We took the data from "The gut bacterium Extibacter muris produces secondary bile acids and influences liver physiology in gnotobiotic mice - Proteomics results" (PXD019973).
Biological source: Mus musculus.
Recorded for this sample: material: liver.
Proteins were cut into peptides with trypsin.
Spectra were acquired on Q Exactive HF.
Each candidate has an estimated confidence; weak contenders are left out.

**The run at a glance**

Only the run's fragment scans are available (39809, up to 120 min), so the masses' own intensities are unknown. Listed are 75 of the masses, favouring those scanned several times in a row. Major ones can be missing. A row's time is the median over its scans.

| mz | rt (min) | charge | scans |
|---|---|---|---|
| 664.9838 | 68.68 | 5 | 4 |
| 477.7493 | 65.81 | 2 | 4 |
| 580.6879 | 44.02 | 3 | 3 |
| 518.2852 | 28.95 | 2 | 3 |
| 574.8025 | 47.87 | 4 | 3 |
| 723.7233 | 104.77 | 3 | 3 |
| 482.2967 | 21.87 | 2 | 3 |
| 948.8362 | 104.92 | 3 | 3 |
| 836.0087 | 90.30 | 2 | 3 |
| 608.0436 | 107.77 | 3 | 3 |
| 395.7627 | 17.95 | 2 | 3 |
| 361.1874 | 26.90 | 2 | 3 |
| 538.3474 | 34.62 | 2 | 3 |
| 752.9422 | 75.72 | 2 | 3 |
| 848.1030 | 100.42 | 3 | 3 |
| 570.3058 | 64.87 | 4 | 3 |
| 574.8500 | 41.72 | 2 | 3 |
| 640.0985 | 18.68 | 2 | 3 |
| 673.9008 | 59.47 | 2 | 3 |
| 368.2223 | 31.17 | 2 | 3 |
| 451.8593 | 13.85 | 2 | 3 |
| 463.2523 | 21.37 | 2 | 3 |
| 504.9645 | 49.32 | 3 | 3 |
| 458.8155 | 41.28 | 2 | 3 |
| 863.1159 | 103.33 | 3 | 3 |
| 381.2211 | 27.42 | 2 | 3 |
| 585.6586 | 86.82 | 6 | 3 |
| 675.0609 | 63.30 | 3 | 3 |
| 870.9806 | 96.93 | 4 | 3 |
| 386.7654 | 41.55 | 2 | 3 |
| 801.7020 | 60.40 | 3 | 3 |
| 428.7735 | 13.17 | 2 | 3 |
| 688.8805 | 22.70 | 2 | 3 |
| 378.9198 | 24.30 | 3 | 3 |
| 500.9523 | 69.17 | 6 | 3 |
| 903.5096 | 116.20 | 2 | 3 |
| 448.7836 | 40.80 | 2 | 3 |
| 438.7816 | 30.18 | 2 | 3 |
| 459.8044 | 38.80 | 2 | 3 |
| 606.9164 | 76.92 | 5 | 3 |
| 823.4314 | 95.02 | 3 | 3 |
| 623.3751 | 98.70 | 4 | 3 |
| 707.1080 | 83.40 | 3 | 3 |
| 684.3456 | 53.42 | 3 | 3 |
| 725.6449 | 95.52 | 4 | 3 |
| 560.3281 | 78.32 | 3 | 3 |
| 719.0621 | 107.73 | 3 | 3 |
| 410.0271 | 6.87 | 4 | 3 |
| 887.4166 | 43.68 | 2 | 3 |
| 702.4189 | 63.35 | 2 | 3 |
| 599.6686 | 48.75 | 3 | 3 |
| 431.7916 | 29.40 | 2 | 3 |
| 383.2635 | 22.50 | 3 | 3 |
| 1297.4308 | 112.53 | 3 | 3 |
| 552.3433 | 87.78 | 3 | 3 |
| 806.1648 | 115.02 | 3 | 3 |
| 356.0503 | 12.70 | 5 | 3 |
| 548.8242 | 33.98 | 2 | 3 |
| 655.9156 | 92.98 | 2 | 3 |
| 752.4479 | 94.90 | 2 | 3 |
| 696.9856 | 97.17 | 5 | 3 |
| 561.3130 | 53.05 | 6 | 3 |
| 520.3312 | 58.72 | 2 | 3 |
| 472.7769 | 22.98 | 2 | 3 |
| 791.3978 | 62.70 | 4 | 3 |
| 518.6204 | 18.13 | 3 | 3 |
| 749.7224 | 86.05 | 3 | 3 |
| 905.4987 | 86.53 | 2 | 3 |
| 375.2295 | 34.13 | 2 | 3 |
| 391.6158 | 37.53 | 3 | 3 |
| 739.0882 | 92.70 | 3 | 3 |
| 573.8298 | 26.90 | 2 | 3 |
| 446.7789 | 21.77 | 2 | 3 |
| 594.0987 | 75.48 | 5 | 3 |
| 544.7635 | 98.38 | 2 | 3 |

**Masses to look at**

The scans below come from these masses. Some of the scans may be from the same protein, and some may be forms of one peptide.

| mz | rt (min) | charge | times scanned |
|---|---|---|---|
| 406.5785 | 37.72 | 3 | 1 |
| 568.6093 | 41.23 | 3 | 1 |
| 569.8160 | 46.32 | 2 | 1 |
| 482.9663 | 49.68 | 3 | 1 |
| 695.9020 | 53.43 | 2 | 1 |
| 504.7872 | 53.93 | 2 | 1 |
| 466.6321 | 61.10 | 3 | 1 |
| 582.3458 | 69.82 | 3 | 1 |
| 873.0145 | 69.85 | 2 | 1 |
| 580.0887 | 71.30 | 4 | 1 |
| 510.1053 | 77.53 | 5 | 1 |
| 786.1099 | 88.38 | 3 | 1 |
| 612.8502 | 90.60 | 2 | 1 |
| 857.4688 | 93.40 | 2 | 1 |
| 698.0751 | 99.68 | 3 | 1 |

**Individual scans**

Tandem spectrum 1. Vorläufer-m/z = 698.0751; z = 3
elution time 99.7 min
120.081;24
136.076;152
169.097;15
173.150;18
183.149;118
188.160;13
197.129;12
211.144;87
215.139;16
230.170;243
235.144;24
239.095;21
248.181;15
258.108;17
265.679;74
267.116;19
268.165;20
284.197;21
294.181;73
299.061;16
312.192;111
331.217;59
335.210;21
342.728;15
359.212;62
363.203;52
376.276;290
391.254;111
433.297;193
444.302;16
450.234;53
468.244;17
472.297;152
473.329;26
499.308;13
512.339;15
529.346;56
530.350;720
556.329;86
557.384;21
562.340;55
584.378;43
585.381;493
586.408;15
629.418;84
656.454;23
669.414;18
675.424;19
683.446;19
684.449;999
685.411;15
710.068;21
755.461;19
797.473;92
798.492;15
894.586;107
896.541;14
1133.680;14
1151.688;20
Possible sequences:
- [+229.1629]-ELLVPLTSSMYVPGK[+229.1629]	secure
Fragment matches: b4 at 684.45; y3 at 530.35; b3 at 585.38; y1 at 376.28; intact tag at 230.17; y2 at 433.30; imm. Y at 136.08; b2 at 472.30; internal PL-CO at 183.15; internal PLT at 312.19; b6 at 894.59; internal PL at 211.14; y4 at 629.42; y3^2+ at 265.68; internal PLT-H2O at 294.18; b1 at 359.21; a1 at 331.22; a4 at 656.45; a3 at 557.38; b9-H2O at 1151.69; internal LT at 215.14; a2 at 444.30; y3-H2O at 512.34; internal VP at 197.13

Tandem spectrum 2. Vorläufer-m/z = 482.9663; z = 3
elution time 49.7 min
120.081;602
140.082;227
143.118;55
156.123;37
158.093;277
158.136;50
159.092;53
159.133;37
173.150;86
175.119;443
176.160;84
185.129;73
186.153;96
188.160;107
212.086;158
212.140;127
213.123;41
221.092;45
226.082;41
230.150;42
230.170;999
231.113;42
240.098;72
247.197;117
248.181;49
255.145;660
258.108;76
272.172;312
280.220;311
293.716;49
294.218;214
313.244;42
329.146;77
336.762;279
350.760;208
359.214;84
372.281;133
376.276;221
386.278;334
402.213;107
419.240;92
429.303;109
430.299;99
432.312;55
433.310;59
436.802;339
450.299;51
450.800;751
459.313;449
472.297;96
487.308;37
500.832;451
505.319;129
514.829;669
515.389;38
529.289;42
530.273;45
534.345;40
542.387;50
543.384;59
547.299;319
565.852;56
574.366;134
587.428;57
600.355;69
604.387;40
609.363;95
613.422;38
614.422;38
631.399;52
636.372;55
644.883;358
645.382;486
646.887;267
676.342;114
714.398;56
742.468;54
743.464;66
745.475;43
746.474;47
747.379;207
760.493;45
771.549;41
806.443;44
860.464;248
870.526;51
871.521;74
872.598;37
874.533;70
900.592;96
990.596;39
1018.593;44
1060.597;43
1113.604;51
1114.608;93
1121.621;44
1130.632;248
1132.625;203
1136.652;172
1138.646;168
Possible sequences:
- [+229.1629]-K[+229.1629]LAEQFPR	secure
Fragment matches: intact tag at 230.17; b4^2+ at 450.80; b5^2+ at 514.83; y2-NH3 at 255.15; imm. F at 120.08; y1 at 175.12; b3^2+ at 386.28; y4 at 547.30; y2 at 272.17; y1-NH3 at 158.09; y7 at 860.46; b1^2+ at 294.22; b2^2+ at 350.76; y6 at 747.38; y5 at 676.34; y3-NH3 at 402.21; b4 at 900.59; y3 at 419.24; internal AEQ at 329.15; b1 at 587.43; y4-NH3 at 530.27; y4-H2O at 529.29; b3 at 771.55; a4 at 872.60

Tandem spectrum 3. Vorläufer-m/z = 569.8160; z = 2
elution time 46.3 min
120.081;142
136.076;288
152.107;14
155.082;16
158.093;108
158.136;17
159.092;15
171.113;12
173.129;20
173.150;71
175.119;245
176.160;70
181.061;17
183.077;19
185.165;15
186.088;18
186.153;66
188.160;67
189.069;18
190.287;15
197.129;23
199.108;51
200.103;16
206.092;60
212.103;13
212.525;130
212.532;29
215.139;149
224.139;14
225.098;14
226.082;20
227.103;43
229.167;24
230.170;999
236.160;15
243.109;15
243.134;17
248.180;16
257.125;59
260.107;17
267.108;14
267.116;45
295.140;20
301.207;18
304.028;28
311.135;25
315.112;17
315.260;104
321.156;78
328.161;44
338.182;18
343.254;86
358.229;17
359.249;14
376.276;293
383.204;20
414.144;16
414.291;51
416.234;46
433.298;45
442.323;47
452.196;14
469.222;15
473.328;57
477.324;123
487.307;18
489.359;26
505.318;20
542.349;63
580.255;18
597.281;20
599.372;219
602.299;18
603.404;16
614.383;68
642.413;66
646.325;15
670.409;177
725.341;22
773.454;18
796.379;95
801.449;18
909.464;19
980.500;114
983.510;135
Possible sequences:
- [+229.1629]-IAQGAMYR	secure
Fragment matches: intact tag at 230.17; imm. Y at 136.08; y1 at 175.12; b4 at 599.37; b5 at 670.41; y1-NH3 at 158.09; a1 at 315.26; y7 at 796.38; b1 at 343.25; y2-NH3 at 321.16; a5 at 642.41; b3 at 542.35; internal AQG at 257.13; b2 at 414.29; internal AQGA at 328.16; y6 at 725.34; y5 at 597.28; a6 at 773.45; b6 at 801.45; y5-NH3 at 580.26; y2 at 338.18; internal GAM at 260.11; y3 at 469.22; y3-NH3 at 452.20

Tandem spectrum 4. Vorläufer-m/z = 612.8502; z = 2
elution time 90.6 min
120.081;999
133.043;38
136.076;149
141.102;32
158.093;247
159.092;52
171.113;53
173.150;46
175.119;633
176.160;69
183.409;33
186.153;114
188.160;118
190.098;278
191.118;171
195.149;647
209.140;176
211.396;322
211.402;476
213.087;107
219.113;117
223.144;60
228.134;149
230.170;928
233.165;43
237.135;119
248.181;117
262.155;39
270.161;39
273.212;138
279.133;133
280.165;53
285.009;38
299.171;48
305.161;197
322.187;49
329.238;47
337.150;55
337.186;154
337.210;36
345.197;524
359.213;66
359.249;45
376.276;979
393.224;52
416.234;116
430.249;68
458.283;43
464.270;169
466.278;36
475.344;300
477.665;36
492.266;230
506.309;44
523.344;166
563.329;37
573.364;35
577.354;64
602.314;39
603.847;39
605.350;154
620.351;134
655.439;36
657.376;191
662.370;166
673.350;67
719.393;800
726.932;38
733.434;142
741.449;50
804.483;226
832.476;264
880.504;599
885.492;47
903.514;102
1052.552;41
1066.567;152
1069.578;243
Possible sequences:
- [+229.1629]-DFLGGLAFR	secure
Fragment matches: imm. F at 120.08; intact tag at 230.17; b5 at 719.39; y1 at 175.12; y8 at 880.50; b1 at 345.20; b6 at 832.48; y1-NH3 at 158.09; b2 at 492.27; a6 at 804.48; y2-NH3 at 305.16; internal AF-CO at 191.12; a2 at 464.27; b4 at 662.37; b3 at 605.35; internal LGG at 228.13; y7 at 733.43; y6 at 620.35; internal AF at 219.11; b7 at 903.51; a3 at 577.35; internal LG at 171.11; y3 at 393.22; y2 at 322.19; internal GGLA at 299.17; y4 at 506.31; precursor-H2O^2+ at 603.85; y5 at 563.33

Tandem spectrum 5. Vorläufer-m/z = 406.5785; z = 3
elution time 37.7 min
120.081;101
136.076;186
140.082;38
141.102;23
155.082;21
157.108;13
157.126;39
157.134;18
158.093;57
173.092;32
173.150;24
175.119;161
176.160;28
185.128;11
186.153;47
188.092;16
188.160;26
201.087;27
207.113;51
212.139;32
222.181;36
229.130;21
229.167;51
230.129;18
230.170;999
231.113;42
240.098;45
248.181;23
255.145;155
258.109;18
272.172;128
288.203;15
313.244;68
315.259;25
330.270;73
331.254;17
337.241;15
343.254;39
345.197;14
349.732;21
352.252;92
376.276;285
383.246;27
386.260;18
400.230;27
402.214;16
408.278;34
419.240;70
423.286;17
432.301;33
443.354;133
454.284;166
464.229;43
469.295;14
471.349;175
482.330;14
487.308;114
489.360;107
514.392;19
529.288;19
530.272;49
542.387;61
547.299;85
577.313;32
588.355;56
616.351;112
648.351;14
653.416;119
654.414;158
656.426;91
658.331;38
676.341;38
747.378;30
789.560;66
Compared with scan 2, this peptide measures about 229.16 Da lighter. Shared peaks include scan 2's y1, y2, y3, y4, y5 and y6. Shifted by that mass: scan 2's b3 to 542.39.
Possible sequences:
- K[+229.1629]LAEQFPR	favoured
- [+229.1629]-KLAEQFPR	outside chance
These differ only in where the modification sits.
Fragment matches (top candidate): intact tag at 230.17; b2 at 471.35; y1 at 175.12; y2-NH3 at 255.15; a2 at 443.35; y2 at 272.17; b4-H2O at 653.42; imm. F at 120.08; y4 at 547.30; a1 at 330.27; y3 at 419.24; b3 at 542.39; y1-NH3 at 158.09; y4-NH3 at 530.27; y5 at 676.34; y5-H2O at 658.33; y6 at 747.38; a3 at 514.39; y4-H2O at 529.29; y3-NH3 at 402.21; y1-H2O at 157.11

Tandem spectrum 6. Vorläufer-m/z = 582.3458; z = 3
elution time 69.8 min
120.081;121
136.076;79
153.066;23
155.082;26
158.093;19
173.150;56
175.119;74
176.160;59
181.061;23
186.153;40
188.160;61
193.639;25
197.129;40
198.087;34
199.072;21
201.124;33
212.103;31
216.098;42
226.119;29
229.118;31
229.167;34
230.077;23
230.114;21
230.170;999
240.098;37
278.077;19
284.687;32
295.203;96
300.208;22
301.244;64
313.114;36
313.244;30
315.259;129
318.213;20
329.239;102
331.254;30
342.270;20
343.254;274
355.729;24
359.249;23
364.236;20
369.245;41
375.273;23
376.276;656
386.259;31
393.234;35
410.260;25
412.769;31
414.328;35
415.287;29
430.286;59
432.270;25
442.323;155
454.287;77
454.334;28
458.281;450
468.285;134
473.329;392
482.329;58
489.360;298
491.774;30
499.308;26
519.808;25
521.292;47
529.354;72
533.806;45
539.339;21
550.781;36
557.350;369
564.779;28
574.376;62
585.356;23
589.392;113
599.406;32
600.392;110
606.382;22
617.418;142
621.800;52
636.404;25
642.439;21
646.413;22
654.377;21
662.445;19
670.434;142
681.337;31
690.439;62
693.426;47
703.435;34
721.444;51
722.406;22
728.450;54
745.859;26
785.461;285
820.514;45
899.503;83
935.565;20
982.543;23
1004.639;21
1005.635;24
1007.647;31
Possible sequences:
- [+229.1629]-VEVLDNTQQLK[+229.1629]	secure
Fragment matches: intact tag at 230.17; y1 at 376.28; b2 at 458.28; b3 at 557.35; y2 at 489.36; b5 at 785.46; y3 at 617.42; b4 at 670.43; y3-NH3 at 600.39; b1 at 329.24; b6 at 899.50; a3 at 529.35; a1 at 301.24; a2 at 430.29; y4-NH3 at 728.45; y3-H2O at 599.41; y1-NH3 at 359.25; b7-H2O at 982.54; b3-H2O at 539.34; a4 at 642.44

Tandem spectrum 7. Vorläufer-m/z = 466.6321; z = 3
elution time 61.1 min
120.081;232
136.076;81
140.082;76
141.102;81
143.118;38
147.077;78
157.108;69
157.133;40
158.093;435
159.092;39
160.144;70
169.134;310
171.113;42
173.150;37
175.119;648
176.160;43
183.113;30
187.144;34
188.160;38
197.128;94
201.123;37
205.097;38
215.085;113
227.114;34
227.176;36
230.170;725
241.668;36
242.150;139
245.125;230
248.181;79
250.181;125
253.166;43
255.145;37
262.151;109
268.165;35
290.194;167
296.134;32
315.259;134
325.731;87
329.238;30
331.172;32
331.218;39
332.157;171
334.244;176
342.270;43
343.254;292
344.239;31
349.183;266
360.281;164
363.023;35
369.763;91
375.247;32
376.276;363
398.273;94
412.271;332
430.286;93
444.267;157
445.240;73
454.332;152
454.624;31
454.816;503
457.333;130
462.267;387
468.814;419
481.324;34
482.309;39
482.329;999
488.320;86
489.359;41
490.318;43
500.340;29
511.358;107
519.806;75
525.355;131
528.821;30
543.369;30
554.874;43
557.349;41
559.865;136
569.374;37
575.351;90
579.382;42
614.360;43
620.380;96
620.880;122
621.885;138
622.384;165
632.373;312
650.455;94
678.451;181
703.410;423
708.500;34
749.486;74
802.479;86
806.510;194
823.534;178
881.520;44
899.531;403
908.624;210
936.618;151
Possible sequences:
- [+229.1629]-LRPVAGLLSSR	secure
Fragment matches: b2-NH3 at 482.33; intact tag at 230.17; y1 at 175.12; y1-NH3 at 158.09; y7 at 703.41; b7^2+ at 468.81; y9 at 899.53; y4 at 462.27; b6^2+ at 412.27; y6 at 632.37; internal PV-CO at 169.13; b1 at 343.25; y3 at 349.18; y2-NH3 at 245.13; a7 at 908.62; b6-NH3 at 806.51; b4-NH3 at 678.45; b6 at 823.53; y3-NH3 at 332.16; b3-NH3^2+ at 290.19; b7 at 936.62; internal AGL at 242.15; b9-H2O^2+ at 559.87; a1 at 315.26; b8^2+ at 525.36; b2^2+ at 250.18; y2 at 262.15; internal PV at 197.13; y5 at 575.35; y8 at 802.48; y10-NH3^2+ at 519.81; b5-NH3 at 749.49; y4-NH3 at 445.24; y1-H2O at 157.11; y9-H2O at 881.52; y6-H2O at 614.36; internal VA at 171.11; b3-NH3 at 579.38; internal VA-CO at 143.12; internal LS at 201.12; b2-NH3^2+ at 241.67; internal LL at 227.18; y8^3+ at 268.17; y3-H2O at 331.17; b5-NH3^2+ at 375.25; internal LS-H2O at 183.11

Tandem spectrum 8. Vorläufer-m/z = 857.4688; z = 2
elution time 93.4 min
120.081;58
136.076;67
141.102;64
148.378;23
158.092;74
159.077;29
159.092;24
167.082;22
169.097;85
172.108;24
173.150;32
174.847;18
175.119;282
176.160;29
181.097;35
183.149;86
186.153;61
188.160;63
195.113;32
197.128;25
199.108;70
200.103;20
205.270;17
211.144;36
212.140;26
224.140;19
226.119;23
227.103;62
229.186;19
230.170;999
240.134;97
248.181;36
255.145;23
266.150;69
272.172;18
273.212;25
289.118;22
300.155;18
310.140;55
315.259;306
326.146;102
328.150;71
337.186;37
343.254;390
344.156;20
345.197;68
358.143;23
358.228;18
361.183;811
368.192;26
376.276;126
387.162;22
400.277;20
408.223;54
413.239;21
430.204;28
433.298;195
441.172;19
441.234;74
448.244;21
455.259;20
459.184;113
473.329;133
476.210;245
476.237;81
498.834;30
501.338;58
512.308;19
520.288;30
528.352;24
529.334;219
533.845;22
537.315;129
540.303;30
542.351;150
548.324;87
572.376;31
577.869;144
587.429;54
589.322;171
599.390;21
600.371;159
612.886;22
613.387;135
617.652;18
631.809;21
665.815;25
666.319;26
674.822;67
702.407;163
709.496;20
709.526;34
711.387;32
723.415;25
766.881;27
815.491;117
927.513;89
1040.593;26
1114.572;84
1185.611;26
Possible sequences:
- [+229.1629]-LWAPTELVVN[+0.9840]GER	secure
Fragment matches: intact tag at 230.17; y3 at 361.18; b1 at 343.25; a1 at 315.26; y1 at 175.12; y4 at 476.21; b2 at 529.33; b3 at 600.37; y4-NH3 at 459.18; b6 at 927.51; y10 at 1114.57; internal PTEL at 441.23; y1-NH3 at 158.09; internal PTE at 328.15; a2 at 501.34; internal PTE-H2O at 310.14; a3 at 572.38; internal PTELV at 540.30; b7 at 1040.59; y11 at 1185.61; imm. W at 159.09; y3-NH3 at 344.16

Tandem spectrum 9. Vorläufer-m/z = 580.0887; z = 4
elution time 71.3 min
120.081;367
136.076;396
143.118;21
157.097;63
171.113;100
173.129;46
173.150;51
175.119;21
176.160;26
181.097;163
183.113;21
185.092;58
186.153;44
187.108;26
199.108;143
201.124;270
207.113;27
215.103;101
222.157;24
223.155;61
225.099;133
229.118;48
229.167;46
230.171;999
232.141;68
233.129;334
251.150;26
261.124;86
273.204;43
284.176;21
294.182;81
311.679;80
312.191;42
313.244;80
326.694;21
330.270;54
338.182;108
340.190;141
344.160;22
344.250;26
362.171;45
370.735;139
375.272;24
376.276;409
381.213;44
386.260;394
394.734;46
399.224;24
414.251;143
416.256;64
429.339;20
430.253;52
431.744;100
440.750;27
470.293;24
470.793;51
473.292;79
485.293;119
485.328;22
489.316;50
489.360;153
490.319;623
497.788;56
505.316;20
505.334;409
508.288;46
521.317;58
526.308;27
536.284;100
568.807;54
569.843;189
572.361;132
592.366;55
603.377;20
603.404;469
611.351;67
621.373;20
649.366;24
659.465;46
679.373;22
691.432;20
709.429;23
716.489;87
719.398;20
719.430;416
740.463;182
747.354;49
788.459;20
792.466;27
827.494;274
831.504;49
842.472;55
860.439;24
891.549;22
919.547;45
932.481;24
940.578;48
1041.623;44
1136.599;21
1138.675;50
Possible sequences:
- FK[+229.1629]VDLSPYPTISHINK[+229.1629]	secure
Fragment matches: intact tag at 230.17; y2 at 490.32; y3 at 603.40; b4 at 719.43; b2 at 505.33; y1 at 376.28; imm. Y at 136.08; imm. F at 120.08; internal PY-CO at 233.13; y5 at 827.49; internal LS at 201.12; y8^2+ at 569.84; y4 at 740.46; internal PT-H2O at 181.10; internal PT at 199.11; y5^2+ at 414.25; y4^2+ at 370.74; internal SH at 225.10; internal K[+229.1629]VD at 572.36; internal ISH at 338.18; internal VD at 215.10; internal PTISH at 536.28; internal PT-CO at 171.11; internal PY at 261.12; internal PTI-H2O at 294.18; y2-NH3 at 473.29; internal SP-CO at 157.10; internal HI-CO at 223.16; internal SP at 185.09; y7^2+ at 521.32; y6^2+ at 470.79; y8 at 1138.68; internal DL at 229.12; y6 at 940.58; internal LS-CO at 173.13; internal YPT at 362.17; b6 at 919.55; y7 at 1041.62; internal PTI at 312.19; internal VD-CO at 187.11; internal HI at 251.15; internal PTISHI at 649.37; internal PTIS at 399.22; internal YPT-H2O at 344.16; a6 at 891.55; internal LS-H2O at 183.11; a4 at 691.43

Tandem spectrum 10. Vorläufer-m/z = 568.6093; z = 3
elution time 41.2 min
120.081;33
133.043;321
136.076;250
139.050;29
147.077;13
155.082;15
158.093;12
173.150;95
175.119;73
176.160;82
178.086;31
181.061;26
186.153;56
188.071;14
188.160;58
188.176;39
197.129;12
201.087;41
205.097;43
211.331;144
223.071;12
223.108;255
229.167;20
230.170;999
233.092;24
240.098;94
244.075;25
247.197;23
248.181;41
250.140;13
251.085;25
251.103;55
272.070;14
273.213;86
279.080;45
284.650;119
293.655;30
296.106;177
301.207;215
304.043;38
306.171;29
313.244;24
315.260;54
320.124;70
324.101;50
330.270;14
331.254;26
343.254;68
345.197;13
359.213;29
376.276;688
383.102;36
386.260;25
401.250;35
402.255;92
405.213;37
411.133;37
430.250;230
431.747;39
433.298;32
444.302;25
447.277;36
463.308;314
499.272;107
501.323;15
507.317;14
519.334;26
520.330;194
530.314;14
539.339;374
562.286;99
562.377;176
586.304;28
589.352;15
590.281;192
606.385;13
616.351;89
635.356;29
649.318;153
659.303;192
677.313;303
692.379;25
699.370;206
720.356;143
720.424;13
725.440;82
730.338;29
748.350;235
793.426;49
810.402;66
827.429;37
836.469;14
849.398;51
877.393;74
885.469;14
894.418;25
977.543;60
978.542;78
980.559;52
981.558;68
Possible sequences:
- [+229.1629]-AEC[+57.0215]SAEQC[+57.0215]YK[+229.1629]	secure
Fragment matches: intact tag at 230.17; y1 at 376.28; y2 at 539.34; imm. C(cam) at 133.04; b4 at 677.31; imm. Y at 136.08; b5 at 748.35; b2 at 430.25; b1 at 301.21; y3 at 699.37; b3 at 590.28; b4-H2O at 659.30; a4 at 649.32; a5 at 720.36; a3 at 562.29; a2 at 402.26; a1 at 273.21; b6 at 877.39; y4-NH3 at 810.40; a6 at 849.40; y4 at 827.43; b5-H2O at 730.34

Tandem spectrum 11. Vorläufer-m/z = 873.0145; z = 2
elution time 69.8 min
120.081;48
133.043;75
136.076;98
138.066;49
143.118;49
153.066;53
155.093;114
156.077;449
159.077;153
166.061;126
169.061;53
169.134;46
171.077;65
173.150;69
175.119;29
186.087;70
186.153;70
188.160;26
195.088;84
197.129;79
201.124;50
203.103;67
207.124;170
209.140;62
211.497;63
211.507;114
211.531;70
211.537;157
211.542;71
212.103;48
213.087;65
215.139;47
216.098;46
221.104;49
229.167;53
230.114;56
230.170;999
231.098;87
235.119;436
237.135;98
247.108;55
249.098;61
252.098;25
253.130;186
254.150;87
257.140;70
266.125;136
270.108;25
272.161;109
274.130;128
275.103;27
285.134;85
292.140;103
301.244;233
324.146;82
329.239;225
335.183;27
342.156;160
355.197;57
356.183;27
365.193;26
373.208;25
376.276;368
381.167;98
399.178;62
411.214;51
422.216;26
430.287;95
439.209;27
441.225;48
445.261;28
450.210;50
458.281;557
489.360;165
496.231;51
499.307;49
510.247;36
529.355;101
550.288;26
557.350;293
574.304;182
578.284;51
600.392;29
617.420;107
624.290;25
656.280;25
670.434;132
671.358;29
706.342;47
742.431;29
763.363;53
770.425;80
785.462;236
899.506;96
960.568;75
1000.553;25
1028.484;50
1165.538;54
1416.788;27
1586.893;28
Same neutral mass as scan 6, in a different charge state and at about the same time. Recurring here: scan 6's b2, b3, b4, b5, b6, y1, y2 and y3.
Possible sequences:
- [+229.1629]-VEVLDNTQQLK[+229.1629]	secure
Fragment matches: intact tag at 230.17; b2 at 458.28; y1 at 376.28; b3 at 557.35; b5 at 785.46; a1 at 301.24; b1 at 329.24; y2 at 489.36; b4 at 670.43; y3 at 617.42; a3 at 529.36; b6 at 899.51; a2 at 430.29; y6 at 960.57; y3-NH3 at 600.39; y10 at 1416.79; b7 at 1000.55

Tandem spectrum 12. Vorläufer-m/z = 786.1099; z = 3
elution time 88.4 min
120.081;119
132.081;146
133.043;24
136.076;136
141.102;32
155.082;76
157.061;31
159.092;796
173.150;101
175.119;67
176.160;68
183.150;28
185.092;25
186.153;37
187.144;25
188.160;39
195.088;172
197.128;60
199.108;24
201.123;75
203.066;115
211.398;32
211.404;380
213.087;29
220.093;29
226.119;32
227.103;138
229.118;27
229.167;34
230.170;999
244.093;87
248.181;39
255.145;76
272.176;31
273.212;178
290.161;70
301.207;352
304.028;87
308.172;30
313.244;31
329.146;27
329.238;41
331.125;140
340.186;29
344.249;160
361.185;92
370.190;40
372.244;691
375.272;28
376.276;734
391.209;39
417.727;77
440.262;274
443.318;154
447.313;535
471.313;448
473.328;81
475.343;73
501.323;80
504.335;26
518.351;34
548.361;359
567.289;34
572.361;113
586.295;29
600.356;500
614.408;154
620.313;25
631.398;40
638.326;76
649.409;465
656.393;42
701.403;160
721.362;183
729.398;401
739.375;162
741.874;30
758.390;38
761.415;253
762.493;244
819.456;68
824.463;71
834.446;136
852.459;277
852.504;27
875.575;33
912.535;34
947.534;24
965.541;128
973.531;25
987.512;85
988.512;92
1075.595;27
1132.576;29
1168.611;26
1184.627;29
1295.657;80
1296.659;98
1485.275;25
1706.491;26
Possible sequences:
- HGLTTGATLISDQWLLTTAK[+229.1629]	secure
Fragment matches: intact tag at 230.17; imm. W at 159.09; y1 at 376.28; y2 at 447.31; y4 at 649.41; y3 at 548.36; b9 at 852.46; y5 at 762.49; b8-H2O at 721.36; b2 at 195.09; b8 at 739.38; internal SDQ at 331.13; b9-H2O at 834.45; b10 at 965.54; b13 iso1 at 1296.66; b8-H2O^2+ at 361.19; b13 at 1295.66; b9-H2O^2+ at 417.73; b7 at 638.33; a9 at 824.46; b3-H2O at 290.16; b8^2+ at 370.19; y4-H2O at 631.40; b4-H2O at 391.21; b6 at 567.29; y6 at 875.58; b3 at 308.17; b7-H2O at 620.31; b10-H2O at 947.53

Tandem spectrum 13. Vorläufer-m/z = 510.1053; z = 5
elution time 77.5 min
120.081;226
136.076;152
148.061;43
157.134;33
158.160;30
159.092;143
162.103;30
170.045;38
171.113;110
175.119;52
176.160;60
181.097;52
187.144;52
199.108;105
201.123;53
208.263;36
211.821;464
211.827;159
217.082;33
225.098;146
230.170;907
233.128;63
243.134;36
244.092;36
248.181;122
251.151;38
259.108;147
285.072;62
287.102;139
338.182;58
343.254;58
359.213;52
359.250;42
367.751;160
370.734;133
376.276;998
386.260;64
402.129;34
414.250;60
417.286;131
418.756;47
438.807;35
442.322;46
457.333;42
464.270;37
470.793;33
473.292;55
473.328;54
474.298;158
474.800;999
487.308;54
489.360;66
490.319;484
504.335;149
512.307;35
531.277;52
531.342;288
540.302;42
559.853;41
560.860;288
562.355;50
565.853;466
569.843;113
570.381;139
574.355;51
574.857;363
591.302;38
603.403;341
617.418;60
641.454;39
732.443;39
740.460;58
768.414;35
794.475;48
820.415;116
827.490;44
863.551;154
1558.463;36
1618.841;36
Relative to scan 9, this peptide measures about 229.16 Da heavier. The peaks in common include that scan's y2, y3, y4, y4^2+, y5, y5^2+, y6^2+ and y8^2+.
Possible sequences:
- [+229.1629]-FK[+229.1629]VDLSPYPTISHINK[+229.1629]	secure
Fragment matches: b4^2+ at 474.80; y1 at 376.28; intact tag at 230.17; y2 at 490.32; b6-H2O^2+ at 565.85; b6^2+ at 574.86; y3 at 603.40; b5^2+ at 531.34; imm. F at 120.08; b2^2+ at 367.75; imm. Y at 136.08; internal SH at 225.10; y4^2+ at 370.73; b3^2+ at 417.29; y8^2+ at 569.84; internal PT-CO at 171.11; internal PT at 199.11; y5^2+ at 414.25; y4 at 740.46; internal ISH at 338.18; y2-NH3 at 473.29; internal LS at 201.12; internal PT-H2O at 181.10; y5 at 827.49; internal K[+229.1629]V at 457.33; y1-NH3 at 359.25; internal HI at 251.15; y7-H2O^2+ at 512.31; y6^2+ at 470.79

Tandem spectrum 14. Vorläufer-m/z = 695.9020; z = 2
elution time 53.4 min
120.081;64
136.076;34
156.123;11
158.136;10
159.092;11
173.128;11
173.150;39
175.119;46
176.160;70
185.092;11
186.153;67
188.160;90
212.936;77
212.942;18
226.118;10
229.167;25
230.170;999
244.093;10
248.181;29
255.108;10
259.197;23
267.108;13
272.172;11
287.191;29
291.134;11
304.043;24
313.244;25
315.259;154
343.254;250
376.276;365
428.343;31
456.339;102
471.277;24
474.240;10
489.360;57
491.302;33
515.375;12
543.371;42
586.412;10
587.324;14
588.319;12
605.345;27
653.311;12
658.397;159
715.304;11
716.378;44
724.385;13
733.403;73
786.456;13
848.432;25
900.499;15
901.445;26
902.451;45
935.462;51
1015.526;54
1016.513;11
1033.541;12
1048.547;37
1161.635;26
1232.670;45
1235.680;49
Possible sequences:
- [+229.1629]-LLSDQNDK[+229.1629]	secure
Fragment matches: intact tag at 230.17; y1 at 376.28; b1 at 343.25; b4 at 658.40; a1 at 315.26; b2 at 456.34; y4 at 733.40; b7 at 1015.53; y6 at 935.46; y4-NH3 at 716.38; b3 at 543.37; y7 at 1048.55; y2 at 491.30; a2 at 428.34; y3 at 605.35; y5 at 848.43; b6 at 900.50; b5 at 786.46; y3-NH3 at 588.32; a3 at 515.38; internal DQ at 244.09

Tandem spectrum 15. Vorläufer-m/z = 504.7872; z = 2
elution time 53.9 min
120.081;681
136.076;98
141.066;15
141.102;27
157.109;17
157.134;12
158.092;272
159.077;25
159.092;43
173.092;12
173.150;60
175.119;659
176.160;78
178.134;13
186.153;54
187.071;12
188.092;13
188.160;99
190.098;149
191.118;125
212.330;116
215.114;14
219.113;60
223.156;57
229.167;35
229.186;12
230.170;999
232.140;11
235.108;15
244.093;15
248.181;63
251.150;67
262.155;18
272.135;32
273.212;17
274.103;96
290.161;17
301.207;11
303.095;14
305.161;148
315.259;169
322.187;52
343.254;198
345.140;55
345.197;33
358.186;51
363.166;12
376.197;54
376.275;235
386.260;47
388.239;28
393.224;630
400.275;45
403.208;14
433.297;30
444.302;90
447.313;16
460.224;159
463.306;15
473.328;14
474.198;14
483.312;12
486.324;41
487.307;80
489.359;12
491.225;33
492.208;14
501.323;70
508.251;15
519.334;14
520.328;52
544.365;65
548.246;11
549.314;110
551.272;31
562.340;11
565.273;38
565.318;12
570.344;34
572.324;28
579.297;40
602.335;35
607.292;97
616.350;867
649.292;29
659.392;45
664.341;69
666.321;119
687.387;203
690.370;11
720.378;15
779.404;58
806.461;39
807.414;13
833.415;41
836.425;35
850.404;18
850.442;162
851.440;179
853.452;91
Possible sequences:
- [+229.1629]-LTGDAFR	secure
Fragment matches: intact tag at 230.17; b4 at 616.35; imm. F at 120.08; y1 at 175.12; y3 at 393.22; y1-NH3 at 158.09; b5 at 687.39; b1 at 343.25; a1 at 315.26; y2-NH3 at 305.16; internal AF-CO at 191.12; y6 at 666.32; internal TGD at 274.10; b2 at 444.30; b3 at 501.32; internal AF at 219.11; internal TGDA at 345.14; y3-NH3 at 376.20; y2 at 322.19; a5 at 659.39; y5 at 565.27; y4-NH3 at 491.23; y6-NH3 at 649.29; internal TG at 159.08; y1-H2O at 157.11; y4 at 508.25; internal TG-H2O at 141.07; internal GDA at 244.09; a3 at 473.33; internal DA at 187.07; b3-H2O at 483.31; y5-NH3 at 548.25

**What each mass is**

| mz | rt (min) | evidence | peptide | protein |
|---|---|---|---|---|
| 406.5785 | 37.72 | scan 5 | K[+229.1629]LAEQFPR (site uncertain) | Btf3l4 |
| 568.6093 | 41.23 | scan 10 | [+229.1629]-AEC[+57.0215]SAEQC[+57.0215]YK[+229.1629] | Me1 |
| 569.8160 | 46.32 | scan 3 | [+229.1629]-IAQGAMYR | Anxa6 |
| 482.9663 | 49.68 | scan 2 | [+229.1629]-K[+229.1629]LAEQFPR | Btf3l4 |
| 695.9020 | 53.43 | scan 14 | [+229.1629]-LLSDQNDK[+229.1629] | Lmnb2 |
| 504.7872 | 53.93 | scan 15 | [+229.1629]-LTGDAFR | Txndc12 |
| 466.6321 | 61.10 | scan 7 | [+229.1629]-LRPVAGLLSSR | Pah |
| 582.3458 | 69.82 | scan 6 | [+229.1629]-VEVLDNTQQLK[+229.1629] | Pah |
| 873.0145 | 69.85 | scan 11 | [+229.1629]-VEVLDNTQQLK[+229.1629] | Pah |
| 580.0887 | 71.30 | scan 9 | FK[+229.1629]VDLSPYPTISHINK[+229.1629] | Gstz1 |
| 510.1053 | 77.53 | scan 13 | [+229.1629]-FK[+229.1629]VDLSPYPTISHINK[+229.1629] | Gstz1 |
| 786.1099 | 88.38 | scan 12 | HGLTTGATLISDQWLLTTAK[+229.1629] | Hp |
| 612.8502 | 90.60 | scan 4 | [+229.1629]-DFLGGLAFR | Pah |
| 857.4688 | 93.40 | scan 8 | [+229.1629]-LWAPTELVVN[+0.9840]GER | Dhdh |
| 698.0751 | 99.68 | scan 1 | [+229.1629]-ELLVPLTSSMYVPGK[+229.1629] | Pfdn5 |

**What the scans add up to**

- Scans 4, 6, 7 and 11: 3 peptides of Phenylalanine-4-hydroxylase (Pah, P16331). These scans cover residues 242-261 and 421-431 of its 453 residues.